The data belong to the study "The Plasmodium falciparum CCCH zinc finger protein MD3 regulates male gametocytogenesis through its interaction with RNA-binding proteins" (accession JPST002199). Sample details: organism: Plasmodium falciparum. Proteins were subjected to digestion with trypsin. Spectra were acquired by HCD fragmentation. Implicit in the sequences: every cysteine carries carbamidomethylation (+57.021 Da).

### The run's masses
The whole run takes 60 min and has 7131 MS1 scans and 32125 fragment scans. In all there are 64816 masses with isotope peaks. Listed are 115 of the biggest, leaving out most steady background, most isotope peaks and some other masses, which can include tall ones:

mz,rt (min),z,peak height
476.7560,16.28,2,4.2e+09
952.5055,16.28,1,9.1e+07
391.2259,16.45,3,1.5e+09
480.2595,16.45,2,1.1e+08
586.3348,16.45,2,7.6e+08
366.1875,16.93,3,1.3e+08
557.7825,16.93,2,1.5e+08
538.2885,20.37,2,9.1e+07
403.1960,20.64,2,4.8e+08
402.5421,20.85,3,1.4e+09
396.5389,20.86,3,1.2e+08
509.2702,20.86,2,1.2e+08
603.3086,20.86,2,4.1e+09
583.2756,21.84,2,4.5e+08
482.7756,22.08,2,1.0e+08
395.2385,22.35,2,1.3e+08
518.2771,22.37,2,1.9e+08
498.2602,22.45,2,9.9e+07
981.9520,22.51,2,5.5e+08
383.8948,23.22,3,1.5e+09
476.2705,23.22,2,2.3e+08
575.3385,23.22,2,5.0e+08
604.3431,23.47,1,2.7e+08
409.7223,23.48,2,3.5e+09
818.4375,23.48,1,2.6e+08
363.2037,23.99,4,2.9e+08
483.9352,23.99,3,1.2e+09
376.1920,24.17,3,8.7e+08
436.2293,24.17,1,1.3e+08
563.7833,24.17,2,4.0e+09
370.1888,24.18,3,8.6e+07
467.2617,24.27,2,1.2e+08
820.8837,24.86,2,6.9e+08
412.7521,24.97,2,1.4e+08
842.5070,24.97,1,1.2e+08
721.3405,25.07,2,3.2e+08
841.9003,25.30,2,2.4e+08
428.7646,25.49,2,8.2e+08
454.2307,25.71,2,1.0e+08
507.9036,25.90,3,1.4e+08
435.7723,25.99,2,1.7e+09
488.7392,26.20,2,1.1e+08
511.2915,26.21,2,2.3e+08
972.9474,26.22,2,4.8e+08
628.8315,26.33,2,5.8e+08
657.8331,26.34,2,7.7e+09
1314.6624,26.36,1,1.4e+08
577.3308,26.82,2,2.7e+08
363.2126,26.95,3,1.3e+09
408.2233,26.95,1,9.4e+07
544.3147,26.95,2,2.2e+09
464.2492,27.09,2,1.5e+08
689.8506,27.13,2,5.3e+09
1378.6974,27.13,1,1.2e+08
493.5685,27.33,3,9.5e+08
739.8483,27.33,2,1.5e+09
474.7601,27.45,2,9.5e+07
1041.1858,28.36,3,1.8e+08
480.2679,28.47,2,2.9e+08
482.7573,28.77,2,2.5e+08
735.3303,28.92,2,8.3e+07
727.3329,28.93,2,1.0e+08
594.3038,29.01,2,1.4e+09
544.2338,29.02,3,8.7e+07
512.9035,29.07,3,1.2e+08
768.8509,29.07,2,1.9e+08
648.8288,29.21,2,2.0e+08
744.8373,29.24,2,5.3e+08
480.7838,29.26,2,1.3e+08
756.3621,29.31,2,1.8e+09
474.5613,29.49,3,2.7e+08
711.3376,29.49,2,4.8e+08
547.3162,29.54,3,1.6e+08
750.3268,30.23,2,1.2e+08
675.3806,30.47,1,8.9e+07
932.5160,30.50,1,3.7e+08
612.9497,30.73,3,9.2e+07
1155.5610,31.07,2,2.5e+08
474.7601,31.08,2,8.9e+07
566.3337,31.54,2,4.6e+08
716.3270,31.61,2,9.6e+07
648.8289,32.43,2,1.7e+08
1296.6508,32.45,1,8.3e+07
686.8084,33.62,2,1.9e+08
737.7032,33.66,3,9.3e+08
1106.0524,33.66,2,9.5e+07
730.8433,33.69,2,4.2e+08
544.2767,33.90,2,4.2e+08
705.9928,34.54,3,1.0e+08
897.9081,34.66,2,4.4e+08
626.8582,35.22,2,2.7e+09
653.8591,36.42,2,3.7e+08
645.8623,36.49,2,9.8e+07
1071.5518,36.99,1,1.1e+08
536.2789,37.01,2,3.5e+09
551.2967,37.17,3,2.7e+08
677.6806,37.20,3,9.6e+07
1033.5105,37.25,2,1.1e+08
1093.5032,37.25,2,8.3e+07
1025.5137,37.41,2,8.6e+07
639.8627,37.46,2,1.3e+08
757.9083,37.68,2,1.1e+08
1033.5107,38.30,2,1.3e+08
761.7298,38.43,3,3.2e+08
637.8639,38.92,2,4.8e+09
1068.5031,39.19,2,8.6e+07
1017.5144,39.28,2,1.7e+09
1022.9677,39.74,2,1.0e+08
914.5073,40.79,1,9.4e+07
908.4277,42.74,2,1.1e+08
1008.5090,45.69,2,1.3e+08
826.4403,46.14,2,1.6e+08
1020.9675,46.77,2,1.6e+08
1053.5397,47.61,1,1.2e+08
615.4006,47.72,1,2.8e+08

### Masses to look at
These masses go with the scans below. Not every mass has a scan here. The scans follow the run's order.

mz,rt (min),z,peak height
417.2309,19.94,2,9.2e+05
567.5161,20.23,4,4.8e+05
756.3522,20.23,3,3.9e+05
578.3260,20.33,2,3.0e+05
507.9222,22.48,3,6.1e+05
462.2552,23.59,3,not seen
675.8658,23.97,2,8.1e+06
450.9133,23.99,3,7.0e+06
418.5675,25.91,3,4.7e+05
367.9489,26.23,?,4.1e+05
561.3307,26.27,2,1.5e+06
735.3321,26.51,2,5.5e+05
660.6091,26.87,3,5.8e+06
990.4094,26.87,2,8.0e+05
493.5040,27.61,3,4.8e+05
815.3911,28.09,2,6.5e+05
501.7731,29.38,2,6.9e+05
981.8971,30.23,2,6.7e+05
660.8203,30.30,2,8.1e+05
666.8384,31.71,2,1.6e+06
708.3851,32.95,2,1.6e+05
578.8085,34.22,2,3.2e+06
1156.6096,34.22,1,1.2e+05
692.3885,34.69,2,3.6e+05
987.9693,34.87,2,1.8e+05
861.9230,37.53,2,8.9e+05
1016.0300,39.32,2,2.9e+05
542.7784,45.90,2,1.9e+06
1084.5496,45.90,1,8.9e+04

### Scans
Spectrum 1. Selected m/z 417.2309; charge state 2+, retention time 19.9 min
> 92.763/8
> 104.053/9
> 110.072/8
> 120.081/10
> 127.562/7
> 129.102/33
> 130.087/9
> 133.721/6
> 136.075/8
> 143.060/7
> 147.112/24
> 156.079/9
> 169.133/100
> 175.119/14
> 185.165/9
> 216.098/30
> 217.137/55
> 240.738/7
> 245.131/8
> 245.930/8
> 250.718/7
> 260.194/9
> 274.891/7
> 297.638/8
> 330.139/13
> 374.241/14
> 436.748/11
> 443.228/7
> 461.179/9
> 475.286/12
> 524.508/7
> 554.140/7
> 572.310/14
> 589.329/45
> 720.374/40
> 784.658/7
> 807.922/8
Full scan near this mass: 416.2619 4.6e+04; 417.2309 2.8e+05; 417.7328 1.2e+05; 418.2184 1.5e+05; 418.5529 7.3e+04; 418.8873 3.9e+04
Candidates, best first:
1. LMNTNIK 99%
Identified fragments: 104.05 immonium M; 129.10 y1-H2O; 130.09 y1-NH3; 147.11 y1; 216.10 NT internal; 217.14 a2; 245.13 b2; 260.19 y2; 330.14 NTN internal; 374.24 y3; 461.18 MNTN internal; 475.29 y4; 589.33 y5; 720.37 y6

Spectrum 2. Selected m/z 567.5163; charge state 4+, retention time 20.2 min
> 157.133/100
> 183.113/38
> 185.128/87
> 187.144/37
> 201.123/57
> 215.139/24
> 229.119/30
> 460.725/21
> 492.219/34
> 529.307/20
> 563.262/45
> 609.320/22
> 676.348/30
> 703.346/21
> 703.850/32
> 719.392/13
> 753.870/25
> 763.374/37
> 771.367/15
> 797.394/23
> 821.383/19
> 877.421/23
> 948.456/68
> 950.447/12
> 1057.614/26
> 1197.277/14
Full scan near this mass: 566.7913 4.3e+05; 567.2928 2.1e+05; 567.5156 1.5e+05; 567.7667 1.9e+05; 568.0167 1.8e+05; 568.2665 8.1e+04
Candidates, best first:
1. EVVEGCSTGMCPLKNNDTKK 90%
Identified fragments: 201.12 a2; 229.12 b2; 529.31 y9 2+; 563.26 precursor-NH3 4+; 609.32 y10 2+; 703.35 y12 2+; 703.85 y12 2+ isotope; 753.87 y13 2+; 797.39 y14 2+; 877.42 y15 2+; 1057.61 y9

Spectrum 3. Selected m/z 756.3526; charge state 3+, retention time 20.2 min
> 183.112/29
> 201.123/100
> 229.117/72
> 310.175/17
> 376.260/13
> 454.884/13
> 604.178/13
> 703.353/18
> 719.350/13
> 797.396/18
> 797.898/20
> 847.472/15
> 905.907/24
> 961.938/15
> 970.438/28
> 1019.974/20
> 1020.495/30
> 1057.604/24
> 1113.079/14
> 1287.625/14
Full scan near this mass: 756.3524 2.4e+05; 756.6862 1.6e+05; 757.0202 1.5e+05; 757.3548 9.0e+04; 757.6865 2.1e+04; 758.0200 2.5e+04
Same neutral mass as scan 2, at another charge and at about the same time. The peaks in common include scan 2's b2, y9, y12 2+ and y14 2+.
Candidates, best first:
1. EVVEGCSTGMCPLKNNDTKK 90%
Identified fragments: 201.12 a2; 229.12 b2; 310.18 b3-H2O; 376.26 y3; 703.35 y12 2+; 797.40 y14 2+; 797.90 y14 2+ isotope; 847.47 y7; 905.91 y16 2+; 961.94 y17-NH3 2+; 970.44 y17 2+; 1019.97 y18 2+; 1057.60 y9

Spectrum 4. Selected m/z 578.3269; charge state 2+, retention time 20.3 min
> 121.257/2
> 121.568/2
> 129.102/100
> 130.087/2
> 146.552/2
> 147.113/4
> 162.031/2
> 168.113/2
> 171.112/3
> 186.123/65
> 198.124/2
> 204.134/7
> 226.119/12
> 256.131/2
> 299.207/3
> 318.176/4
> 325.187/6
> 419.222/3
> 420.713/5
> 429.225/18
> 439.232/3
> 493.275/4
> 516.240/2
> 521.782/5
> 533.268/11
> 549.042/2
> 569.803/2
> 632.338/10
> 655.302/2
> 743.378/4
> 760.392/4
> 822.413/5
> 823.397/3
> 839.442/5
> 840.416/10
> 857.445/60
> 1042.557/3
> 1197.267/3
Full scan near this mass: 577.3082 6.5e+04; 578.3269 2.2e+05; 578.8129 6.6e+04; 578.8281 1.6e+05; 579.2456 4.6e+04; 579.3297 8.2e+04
Candidates, best first:
1. IGKPQVNTNGK 99%
Identified fragments: 129.10 y1-H2O; 130.09 y1-NH3; 147.11 y1; 171.11 b2; 186.12 y2-H2O; 198.12 PQ-CO internal; 204.13 y2; 226.12 PQ internal; 299.21 b3; 318.18 y3; 325.19 PQV internal; 419.22 y4; 420.71 y8-NH3 2+; 429.23 y8 2+; 439.23 PQVN internal; 493.28 y9 2+; 516.24 y5-NH3; 521.78 y10 2+; 533.27 y5; 569.80 precursor-NH3 2+; 632.34 y6; 760.39 y7; 839.44 y8-H2O; 840.42 y8-NH3; 857.45 y8; 1042.56 y10

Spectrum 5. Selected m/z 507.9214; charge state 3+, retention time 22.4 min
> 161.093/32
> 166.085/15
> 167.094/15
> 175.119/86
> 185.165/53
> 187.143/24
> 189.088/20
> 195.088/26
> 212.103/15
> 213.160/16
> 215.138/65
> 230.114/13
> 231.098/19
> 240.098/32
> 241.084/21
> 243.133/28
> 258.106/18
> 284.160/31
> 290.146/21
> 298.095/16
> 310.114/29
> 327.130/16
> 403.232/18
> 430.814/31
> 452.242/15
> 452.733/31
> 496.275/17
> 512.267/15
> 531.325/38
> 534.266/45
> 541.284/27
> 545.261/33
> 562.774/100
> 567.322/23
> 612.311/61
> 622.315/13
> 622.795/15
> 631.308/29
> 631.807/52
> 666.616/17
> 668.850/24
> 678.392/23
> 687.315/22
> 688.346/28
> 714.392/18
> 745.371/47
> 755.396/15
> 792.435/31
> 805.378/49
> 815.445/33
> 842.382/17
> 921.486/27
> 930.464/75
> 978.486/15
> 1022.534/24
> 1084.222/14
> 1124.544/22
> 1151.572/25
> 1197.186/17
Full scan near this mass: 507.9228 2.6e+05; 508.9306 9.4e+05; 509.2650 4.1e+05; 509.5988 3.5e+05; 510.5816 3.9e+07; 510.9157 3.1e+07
Candidates, best first:
1. IEQETENFKIDR 99%
Identified fragments: 175.12 y1; 215.14 a2; 243.13 b2; 290.15 y2; 403.23 y3; 452.24 y7-H2O 2+; 452.73 y7-NH3 2+; 531.33 y4; 631.31 y10-H2O 2+; 631.81 y10-NH3 2+; 678.39 y5; 792.44 y6; 921.49 y7; 1022.53 y8; 1151.57 y9

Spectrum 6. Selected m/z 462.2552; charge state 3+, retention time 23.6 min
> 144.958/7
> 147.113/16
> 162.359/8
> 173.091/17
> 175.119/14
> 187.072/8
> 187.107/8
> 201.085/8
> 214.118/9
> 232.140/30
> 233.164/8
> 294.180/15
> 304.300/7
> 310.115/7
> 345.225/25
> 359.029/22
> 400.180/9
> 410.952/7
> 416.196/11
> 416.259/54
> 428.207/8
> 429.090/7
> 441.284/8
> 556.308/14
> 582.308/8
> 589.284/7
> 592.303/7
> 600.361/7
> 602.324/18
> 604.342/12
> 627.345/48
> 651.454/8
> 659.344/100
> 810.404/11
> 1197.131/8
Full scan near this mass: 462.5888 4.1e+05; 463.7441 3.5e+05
Candidates, best first:
1. KVNVDAVGGEALGR 99%
Identified fragments: 173.09 EA-CO internal; 175.12 y1; 187.07 DA internal; 201.09 EA internal; 214.12 VN internal; 232.14 y2; 345.23 y3; 400.18 NVDA internal; 416.26 y4; 441.28 b4; 556.31 b5; 602.32 y6; 627.35 b6; 659.34 y7

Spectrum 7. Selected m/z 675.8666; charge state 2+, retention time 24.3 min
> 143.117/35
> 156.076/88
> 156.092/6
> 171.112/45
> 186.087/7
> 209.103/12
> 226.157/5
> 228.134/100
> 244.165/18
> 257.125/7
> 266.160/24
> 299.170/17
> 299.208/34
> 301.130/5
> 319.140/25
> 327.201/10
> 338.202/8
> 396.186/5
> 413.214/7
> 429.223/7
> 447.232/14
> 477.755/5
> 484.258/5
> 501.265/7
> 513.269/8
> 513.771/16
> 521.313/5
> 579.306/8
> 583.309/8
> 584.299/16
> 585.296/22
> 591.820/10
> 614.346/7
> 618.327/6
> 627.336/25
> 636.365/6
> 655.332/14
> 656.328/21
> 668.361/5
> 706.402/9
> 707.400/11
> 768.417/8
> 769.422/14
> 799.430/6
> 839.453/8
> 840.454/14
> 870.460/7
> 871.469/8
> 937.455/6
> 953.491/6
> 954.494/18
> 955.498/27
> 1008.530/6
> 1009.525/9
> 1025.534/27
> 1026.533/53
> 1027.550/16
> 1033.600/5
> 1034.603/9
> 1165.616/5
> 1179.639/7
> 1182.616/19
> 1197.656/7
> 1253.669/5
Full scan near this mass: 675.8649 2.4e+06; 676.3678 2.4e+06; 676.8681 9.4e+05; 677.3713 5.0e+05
Candidates, best first:
1. VAGVANALAHKYH 99%
Identified fragments: 143.12 a2; 156.08 y1; 171.11 b2; 228.13 b3; 257.13 ANA internal; 299.17 NAL internal; 299.21 a4; 301.13 y2-H2O; 319.14 y2; 327.20 b4; 429.22 y3-H2O; 447.23 y3; 583.31 b7; 584.30 y4; 655.33 y5; 768.42 y6; 839.45 y7; 953.49 y8

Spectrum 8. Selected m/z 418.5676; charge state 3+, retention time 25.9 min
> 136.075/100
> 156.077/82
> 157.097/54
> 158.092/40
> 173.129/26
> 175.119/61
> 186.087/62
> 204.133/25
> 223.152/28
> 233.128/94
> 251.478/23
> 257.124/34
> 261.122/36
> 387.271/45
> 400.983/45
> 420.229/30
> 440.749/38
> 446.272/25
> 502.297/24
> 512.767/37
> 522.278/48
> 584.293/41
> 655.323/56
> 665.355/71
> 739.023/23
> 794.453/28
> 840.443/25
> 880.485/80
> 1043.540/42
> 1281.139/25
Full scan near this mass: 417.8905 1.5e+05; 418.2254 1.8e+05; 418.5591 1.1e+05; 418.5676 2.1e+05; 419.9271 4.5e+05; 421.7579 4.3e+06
Candidates, best first:
1. IPYSKYDVIR 99%
Identified fragments: 136.08 immonium Y; 158.09 y1-NH3; 175.12 y1; 233.13 PY-CO internal; 261.12 PY internal; 387.27 y3; 440.75 y7 2+; 502.30 y4; 522.28 y8 2+; 665.36 y5; 880.49 y7; 1043.54 y8

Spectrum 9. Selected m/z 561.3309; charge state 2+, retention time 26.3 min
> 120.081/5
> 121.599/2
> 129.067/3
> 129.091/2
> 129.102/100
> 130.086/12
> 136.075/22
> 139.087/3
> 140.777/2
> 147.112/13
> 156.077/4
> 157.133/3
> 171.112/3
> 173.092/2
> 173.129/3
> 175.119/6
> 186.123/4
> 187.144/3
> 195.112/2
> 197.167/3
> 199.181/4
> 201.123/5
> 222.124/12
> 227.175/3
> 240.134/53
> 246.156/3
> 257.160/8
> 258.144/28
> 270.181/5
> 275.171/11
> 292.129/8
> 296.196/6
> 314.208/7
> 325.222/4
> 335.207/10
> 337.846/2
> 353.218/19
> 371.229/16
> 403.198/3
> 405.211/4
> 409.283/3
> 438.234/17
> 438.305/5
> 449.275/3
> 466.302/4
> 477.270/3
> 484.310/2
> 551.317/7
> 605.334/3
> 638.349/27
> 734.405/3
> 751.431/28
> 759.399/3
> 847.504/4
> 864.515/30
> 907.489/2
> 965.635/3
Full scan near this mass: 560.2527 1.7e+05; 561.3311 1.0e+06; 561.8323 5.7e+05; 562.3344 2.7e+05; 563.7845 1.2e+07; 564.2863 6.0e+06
Candidates, best first:
1. EKLLSLYQK 99%
Identified fragments: 129.10 y1-H2O; 130.09 y1-NH3; 136.08 immonium Y; 147.11 y1; 173.13 LS-CO internal; 199.18 LL-CO internal; 201.12 LS internal; 227.18 LL internal; 240.13 b2-H2O; 257.16 y2-H2O; 258.14 b2; 275.17 y2; 292.13 YQ internal; 296.20 LLS-H2O internal; 314.21 LLS internal; 353.22 b3-H2O; 371.23 b3; 405.21 LYQ internal; 438.23 y3; 466.30 b4-H2O; 477.27 LSLY internal; 484.31 b4; 551.32 y4; 638.35 y5; 734.41 y6-NH3; 751.43 y6; 864.52 y7

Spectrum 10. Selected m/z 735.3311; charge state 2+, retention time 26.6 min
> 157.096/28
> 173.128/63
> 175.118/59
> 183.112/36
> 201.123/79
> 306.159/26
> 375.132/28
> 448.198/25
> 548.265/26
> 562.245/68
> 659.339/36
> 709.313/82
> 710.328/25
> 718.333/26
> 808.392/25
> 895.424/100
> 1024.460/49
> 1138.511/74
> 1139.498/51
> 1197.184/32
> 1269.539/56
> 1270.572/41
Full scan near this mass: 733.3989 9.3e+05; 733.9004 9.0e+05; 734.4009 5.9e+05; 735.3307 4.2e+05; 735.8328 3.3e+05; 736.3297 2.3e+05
Candidates, best first:
1. VTMNESVFNEGDK 99%
Identified fragments: 173.13 a2; 183.11 b2-H2O; 201.12 b2; 375.13 MNE internal; 448.20 y4; 562.25 y5; 709.31 y6; 808.39 y7; 895.42 y8; 1024.46 y9; 1138.51 y10; 1269.54 y11

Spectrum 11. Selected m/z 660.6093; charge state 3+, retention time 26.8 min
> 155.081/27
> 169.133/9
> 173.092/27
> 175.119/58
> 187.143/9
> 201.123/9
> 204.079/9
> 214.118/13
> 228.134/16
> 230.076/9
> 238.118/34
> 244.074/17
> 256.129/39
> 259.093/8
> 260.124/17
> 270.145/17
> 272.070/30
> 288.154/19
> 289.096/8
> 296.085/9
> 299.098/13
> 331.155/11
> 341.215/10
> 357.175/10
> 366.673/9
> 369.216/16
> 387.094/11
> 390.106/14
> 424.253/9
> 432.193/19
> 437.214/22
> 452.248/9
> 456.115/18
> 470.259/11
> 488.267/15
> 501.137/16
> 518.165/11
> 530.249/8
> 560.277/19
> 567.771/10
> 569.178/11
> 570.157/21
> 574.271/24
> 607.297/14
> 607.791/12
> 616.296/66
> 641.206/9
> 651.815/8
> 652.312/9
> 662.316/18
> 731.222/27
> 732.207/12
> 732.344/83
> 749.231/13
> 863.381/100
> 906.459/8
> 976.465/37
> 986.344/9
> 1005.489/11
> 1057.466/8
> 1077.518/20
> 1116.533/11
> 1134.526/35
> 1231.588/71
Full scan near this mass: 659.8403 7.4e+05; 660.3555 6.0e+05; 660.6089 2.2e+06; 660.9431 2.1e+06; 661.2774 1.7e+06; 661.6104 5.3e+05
Candidates, best first:
1. QCDNCAPGTLMASHFDR 99%
Identified fragments: 155.08 PG internal; 175.12 y1; 230.08 DN internal; 238.12 PGT-H2O internal; 256.13 PGT internal; 272.07 b2-NH3; 289.10 b2; 331.16 y5 2+; 366.67 y6 2+; 387.09 b3-NH3; 390.11 CDN internal; 432.19 y7 2+; 437.21 y3; 501.14 b4-NH3; 518.17 b4; 530.25 y9-H2O 2+; 567.77 y10 2+; 574.27 y4; 607.30 y11-H2O 2+; 616.30 y11 2+; 651.82 y12 2+; 652.31 y12 2+ isotope; 731.22 b6-H2O; 732.21 b6-NH3; 732.34 y6; 749.23 b6; 863.38 y7; 976.47 y8; 986.34 b9-H2O; 1077.52 y9; 1134.53 y10; 1231.59 y11

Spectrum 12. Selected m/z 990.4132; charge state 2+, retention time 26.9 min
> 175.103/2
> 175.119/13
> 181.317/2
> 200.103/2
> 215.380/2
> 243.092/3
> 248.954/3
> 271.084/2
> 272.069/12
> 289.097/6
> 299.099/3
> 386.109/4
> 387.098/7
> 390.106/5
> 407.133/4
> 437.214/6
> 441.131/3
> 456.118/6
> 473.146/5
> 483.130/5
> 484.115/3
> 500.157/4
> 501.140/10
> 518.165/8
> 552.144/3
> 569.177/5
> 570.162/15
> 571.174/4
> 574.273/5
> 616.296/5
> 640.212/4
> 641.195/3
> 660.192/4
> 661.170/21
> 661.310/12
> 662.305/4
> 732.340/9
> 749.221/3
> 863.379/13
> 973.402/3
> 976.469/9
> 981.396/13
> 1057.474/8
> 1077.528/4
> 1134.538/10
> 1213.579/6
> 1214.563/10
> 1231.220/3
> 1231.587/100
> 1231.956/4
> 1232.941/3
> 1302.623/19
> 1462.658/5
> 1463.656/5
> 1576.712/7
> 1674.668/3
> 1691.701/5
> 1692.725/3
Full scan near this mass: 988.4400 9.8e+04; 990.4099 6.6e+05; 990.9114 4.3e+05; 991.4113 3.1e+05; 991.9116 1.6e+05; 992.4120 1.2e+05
Same neutral mass as scan 11, at another charge and at about the same time. Recurring here: that scan's y4, y6, y7, y8, y9, y10, y11 and y11 2+.
Candidates, best first:
1. QCDNCAPGTLMASHFDR 99%
Identified fragments: 175.12 y1; 271.08 b2-H2O; 272.07 b2-NH3; 289.10 b2; 386.11 b3-H2O; 387.10 b3-NH3; 390.11 CDN internal; 437.21 y3; 500.16 b4-H2O; 501.14 b4-NH3; 518.17 b4; 574.27 y4; 616.30 y11 2+; 660.19 b5-H2O; 661.17 b5-NH3; 661.31 y5; 732.34 y6; 749.22 b6; 863.38 y7; 976.47 y8; 981.40 precursor-H2O 2+; 1077.53 y9; 1134.54 y10; 1213.58 y11-H2O; 1214.56 y11-NH3; 1231.59 y11; 1302.62 y12; 1462.66 y13; 1463.66 y13 isotope; 1576.71 y14; 1691.70 y15

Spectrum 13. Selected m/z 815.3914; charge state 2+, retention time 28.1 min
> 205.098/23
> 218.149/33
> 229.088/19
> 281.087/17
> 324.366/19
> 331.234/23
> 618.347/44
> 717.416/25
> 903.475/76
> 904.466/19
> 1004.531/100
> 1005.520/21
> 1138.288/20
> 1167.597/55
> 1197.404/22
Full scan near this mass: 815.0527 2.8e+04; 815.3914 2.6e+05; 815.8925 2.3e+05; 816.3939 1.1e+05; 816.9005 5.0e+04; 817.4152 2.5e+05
Candidates, best first:
1. FGNGSYTGEVSAEIAK 99%
Identified fragments: 205.10 b2; 218.15 y2; 331.23 y3; 618.35 y6; 717.42 y7; 903.48 y9; 1004.53 y10; 1167.60 y11

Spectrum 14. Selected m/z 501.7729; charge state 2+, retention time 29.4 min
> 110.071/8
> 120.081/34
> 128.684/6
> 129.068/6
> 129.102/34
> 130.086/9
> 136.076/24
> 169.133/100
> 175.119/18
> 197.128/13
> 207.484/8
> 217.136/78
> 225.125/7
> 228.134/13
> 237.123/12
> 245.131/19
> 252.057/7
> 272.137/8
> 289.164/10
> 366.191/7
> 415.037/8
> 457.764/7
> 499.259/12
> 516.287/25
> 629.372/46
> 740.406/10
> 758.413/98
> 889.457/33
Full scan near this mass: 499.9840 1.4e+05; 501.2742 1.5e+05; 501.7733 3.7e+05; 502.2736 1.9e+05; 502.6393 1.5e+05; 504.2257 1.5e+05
Candidates, best first:
1. LMELNINR 99%
Identified fragments: 175.12 y1; 217.14 a2; 228.13 LN internal; 245.13 b2; 272.14 y2-NH3; 289.16 y2; 499.26 y4-NH3; 516.29 y4; 629.37 y5; 740.41 y6-H2O; 758.41 y6; 889.46 y7

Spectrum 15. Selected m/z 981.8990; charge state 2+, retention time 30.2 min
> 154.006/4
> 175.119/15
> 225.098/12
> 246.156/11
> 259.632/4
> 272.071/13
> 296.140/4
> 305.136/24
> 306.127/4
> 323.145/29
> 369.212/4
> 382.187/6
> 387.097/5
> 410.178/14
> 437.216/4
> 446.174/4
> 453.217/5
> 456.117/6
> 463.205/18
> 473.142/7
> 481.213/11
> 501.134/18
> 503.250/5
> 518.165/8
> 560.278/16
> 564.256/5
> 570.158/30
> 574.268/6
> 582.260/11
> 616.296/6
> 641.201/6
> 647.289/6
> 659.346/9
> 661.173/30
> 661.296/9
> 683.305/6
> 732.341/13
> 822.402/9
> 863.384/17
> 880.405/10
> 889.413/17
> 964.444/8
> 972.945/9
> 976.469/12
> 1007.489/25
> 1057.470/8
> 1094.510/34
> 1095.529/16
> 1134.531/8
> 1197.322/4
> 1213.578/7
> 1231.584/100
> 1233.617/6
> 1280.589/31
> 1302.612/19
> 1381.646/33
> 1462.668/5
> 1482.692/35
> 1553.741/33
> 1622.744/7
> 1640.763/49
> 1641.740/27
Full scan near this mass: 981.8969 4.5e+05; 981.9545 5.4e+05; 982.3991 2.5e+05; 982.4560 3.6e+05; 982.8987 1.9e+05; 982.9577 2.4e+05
Compared with scan 11, the neutral mass is about 17.02 Da lighter. The peaks in common include scan 11's y3, y4, y6, y7, y8, y10, y11 and y11 2+. Moved by the same mass: that scan's b2 to 272.07, b4 to 501.13.
Candidates, best first:
1. [Gln->pyro-Glu]-QCDNCAPGTLMASHFDR 99%
Identified fragments: 175.12 y1; 272.07 b2; 369.21 PGTL internal; 387.10 b3; 437.22 y3; 473.14 a4; 501.13 b4; 574.27 y4; 616.30 y11 2+; 661.17 b5; 661.30 y5; 732.34 y6; 863.38 y7; 976.47 y8; 1134.53 y10; 1213.58 y11-H2O; 1231.58 y11; 1302.61 y12; 1462.67 y13

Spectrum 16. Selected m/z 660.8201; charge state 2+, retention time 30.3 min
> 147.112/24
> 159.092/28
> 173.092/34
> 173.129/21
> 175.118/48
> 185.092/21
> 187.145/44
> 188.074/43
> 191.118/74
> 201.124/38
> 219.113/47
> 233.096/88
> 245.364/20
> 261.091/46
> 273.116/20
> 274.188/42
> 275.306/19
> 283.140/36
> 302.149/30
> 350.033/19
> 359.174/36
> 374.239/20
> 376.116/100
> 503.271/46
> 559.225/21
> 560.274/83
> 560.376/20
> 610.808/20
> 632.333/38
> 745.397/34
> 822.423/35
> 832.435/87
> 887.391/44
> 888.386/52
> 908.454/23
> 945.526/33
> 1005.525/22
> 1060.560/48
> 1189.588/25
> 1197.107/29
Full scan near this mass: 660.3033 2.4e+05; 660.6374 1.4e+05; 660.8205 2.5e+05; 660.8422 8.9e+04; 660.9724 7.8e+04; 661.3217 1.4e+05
Candidates, best first:
1. MEDLSIEENLK 99%
Identified fragments: 147.11 y1; 233.10 a2; 261.09 b2; 374.24 y3; 376.12 b3; 632.33 y5; 745.40 y6; 832.44 y7; 945.53 y8; 1060.56 y9; 1189.59 y10

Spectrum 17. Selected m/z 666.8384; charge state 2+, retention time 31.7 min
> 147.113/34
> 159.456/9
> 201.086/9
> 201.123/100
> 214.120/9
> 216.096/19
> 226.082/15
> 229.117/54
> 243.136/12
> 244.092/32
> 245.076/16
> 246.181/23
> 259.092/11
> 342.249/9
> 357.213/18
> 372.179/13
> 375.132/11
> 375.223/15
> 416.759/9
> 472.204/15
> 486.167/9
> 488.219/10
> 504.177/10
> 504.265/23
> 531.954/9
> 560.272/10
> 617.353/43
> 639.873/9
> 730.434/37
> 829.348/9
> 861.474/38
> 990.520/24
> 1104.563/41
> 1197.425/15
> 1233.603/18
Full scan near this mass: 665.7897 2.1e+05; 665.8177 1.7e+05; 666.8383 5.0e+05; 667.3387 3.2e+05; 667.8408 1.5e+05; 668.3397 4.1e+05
Candidates, best first:
1. VENEMLLEEVK 99%
Identified fragments: 147.11 y1; 201.12 a2; 216.10 EN-CO internal; 226.08 EN-H2O internal; 229.12 b2; 243.14 LE internal; 244.09 EN internal; 246.18 y2; 259.09 EE internal; 357.21 y3-H2O; 372.18 LEE internal; 375.13 NEM internal; 375.22 y3; 472.20 b4; 488.22 NEML internal; 504.18 ENEM internal; 504.27 y4; 617.35 y5; 730.43 y6; 861.47 y7; 990.52 y8; 1104.56 y9; 1233.60 y10

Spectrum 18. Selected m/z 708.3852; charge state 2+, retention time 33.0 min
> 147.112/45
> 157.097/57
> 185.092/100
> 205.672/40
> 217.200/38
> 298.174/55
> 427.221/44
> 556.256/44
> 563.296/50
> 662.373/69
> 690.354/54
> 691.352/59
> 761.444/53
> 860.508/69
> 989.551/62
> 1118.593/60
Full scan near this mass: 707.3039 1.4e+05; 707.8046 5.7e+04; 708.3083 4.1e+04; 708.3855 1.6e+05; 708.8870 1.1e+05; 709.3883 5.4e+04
Candidates, best first:
1. SPLEEVVVTDTVK 50%
2. SPIEEVVVTDTVK 50%
Identified fragments for the leading candidate: 147.11 y1; 157.10 a2; 185.09 b2; 298.17 b3; 427.22 b4; 556.26 b5; 563.30 y5; 662.37 y6; 761.44 y7; 860.51 y8; 989.55 y9; 1118.59 y10

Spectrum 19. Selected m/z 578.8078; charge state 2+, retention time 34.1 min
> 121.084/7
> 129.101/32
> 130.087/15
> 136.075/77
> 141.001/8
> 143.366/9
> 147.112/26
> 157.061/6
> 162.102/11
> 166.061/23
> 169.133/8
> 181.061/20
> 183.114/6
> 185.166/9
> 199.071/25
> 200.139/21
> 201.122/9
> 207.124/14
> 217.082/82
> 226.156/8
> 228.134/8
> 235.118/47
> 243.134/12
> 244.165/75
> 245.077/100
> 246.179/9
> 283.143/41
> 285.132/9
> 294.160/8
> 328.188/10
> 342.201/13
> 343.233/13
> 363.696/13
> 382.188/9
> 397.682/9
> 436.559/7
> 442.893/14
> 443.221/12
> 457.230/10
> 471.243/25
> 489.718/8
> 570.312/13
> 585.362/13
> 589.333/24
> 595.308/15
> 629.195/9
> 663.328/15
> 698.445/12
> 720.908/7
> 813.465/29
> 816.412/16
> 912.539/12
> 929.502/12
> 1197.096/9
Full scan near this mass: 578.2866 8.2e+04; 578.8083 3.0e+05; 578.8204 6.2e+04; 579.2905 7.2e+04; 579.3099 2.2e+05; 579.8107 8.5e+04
Candidates, best first:
1. DEVDILEVPK 99%
Identified fragments: 129.10 y1-H2O; 130.09 y1-NH3; 147.11 y1; 217.08 a2; 226.16 y2-H2O; 244.17 y2; 245.08 b2; 328.19 VDI internal; 342.20 DIL internal; 343.23 y3; 457.23 EVDI internal; 471.24 DILE internal; 585.36 y5; 698.45 y6; 813.47 y7; 912.54 y8

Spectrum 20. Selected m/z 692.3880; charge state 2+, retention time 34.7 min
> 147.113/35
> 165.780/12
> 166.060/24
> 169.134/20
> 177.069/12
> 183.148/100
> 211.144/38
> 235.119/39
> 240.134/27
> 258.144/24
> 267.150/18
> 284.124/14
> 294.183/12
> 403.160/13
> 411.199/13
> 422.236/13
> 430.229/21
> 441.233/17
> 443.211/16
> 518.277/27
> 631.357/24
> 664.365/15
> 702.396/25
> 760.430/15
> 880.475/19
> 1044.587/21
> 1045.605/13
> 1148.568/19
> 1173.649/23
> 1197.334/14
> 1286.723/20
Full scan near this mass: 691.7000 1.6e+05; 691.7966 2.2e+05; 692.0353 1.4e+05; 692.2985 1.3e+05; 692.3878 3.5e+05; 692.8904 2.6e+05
Candidates, best first:
1. PLETQLAIEEIK 80%
2. PLETQLALEEIK 20%
Identified fragments for the leading candidate: 147.11 y1; 183.15 a2; 211.14 b2; 441.23 b4; 443.21 AIEE internal; 518.28 y4; 631.36 y5; 664.37 b6-H2O; 702.40 y6; 1044.59 y9; 1173.65 y10; 1286.72 y11

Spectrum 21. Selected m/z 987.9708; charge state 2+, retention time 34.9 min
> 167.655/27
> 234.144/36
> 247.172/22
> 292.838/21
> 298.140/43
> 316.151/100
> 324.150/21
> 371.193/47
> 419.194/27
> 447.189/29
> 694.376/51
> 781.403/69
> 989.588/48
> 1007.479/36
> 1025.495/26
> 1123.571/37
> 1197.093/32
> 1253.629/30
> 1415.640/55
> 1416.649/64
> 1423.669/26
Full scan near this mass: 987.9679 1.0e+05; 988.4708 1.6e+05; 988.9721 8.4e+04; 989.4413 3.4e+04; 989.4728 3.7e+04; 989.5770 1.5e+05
Candidates, best first:
1. LSDMIYEVQDSPSLYSK 90%
Identified fragments: 234.14 y2; 298.14 b3-H2O; 316.15 b3; 419.19 a4; 447.19 b4; 694.38 y6; 781.40 y7; 1007.48 y9-NH3; 1123.57 y10

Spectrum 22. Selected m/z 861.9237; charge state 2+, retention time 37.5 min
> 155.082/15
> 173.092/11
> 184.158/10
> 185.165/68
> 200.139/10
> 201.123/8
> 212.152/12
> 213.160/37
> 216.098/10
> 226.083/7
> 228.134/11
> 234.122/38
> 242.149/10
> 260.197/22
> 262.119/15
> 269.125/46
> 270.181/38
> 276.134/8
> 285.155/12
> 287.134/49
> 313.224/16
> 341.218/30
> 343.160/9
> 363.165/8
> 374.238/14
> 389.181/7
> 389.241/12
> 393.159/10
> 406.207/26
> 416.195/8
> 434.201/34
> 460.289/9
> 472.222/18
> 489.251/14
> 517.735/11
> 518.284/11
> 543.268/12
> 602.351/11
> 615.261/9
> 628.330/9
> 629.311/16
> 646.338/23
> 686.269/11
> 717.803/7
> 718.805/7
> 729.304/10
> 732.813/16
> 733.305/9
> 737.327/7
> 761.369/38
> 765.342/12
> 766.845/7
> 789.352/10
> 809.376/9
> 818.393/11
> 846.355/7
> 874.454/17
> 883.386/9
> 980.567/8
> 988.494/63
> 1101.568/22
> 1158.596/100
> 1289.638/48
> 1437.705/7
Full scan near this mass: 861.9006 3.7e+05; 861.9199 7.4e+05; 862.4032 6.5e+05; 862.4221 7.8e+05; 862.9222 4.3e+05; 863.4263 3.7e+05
Candidates, best first:
1. ATNFMGINIDQEELK 99%
Identified fragments: 155.08 b2-H2O; 173.09 b2; 200.14 IN-CO internal; 216.10 TN internal; 228.13 IN internal; 234.12 NF-CO internal; 260.20 y2; 262.12 NF internal; 269.13 b3-H2O; 285.16 GIN internal; 287.13 b3; 341.22 INI internal; 343.16 NID internal; 363.17 TNF internal; 389.24 y3; 393.16 NFM internal; 406.21 a4; 416.20 b4-H2O; 434.20 b4; 518.28 y4; 628.33 y5-H2O; 629.31 y5-NH3; 646.34 y5; 761.37 y6; 874.45 y7; 988.49 y8; 1101.57 y9; 1158.60 y10; 1289.64 y11

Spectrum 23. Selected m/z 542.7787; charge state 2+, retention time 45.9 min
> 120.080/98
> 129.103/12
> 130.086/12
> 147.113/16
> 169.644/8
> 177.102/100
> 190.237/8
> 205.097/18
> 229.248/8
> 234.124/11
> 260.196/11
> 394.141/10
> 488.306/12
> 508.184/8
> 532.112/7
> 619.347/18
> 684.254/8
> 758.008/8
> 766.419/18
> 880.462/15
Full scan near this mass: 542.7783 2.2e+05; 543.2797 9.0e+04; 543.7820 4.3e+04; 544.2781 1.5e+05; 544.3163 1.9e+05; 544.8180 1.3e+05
Candidates, best first:
1. GFNFMDLLK 99%
Identified fragments: 120.08 immonium F; 129.10 y1-H2O; 130.09 y1-NH3; 147.11 y1; 177.10 a2; 205.10 b2; 260.20 y2; 394.14 FMD internal; 488.31 y4; 508.18 NFMD internal; 619.35 y5; 766.42 y6; 880.46 y7

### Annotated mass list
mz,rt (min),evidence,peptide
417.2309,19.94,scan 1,LMNTNIK
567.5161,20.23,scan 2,EVVEGCSTGMCPLKNNDTKK
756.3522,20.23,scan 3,EVVEGCSTGMCPLKNNDTKK
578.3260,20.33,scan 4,IGKPQVNTNGK
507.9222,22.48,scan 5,IEQETENFKIDR
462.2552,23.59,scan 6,KVNVDAVGGEALGR
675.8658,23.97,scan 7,VAGVANALAHKYH
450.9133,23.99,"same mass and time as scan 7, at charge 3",VAGVANALAHKYH
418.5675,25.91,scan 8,IPYSKYDVIR
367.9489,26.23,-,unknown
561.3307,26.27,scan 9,EKLLSLYQK
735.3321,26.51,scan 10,VTMNESVFNEGDK
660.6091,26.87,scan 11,QCDNCAPGTLMASHFDR
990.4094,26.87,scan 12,QCDNCAPGTLMASHFDR
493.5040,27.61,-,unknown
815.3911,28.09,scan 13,FGNGSYTGEVSAEIAK
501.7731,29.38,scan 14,LMELNINR
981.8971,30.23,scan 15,[Gln->pyro-Glu]-QCDNCAPGTLMASHFDR
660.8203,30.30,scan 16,MEDLSIEENLK
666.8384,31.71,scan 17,VENEMLLEEVK
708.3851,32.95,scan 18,SPLEEVVVTDTVK (I or L uncertain)
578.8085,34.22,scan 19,DEVDILEVPK
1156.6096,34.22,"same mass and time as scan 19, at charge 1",DEVDILEVPK
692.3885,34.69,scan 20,PLETQLAIEEIK (I or L uncertain)
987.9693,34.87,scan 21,LSDMIYEVQDSPSLYSK
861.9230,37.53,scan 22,ATNFMGINIDQEELK
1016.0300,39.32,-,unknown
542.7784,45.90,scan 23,GFNFMDLLK
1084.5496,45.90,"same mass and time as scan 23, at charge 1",GFNFMDLLK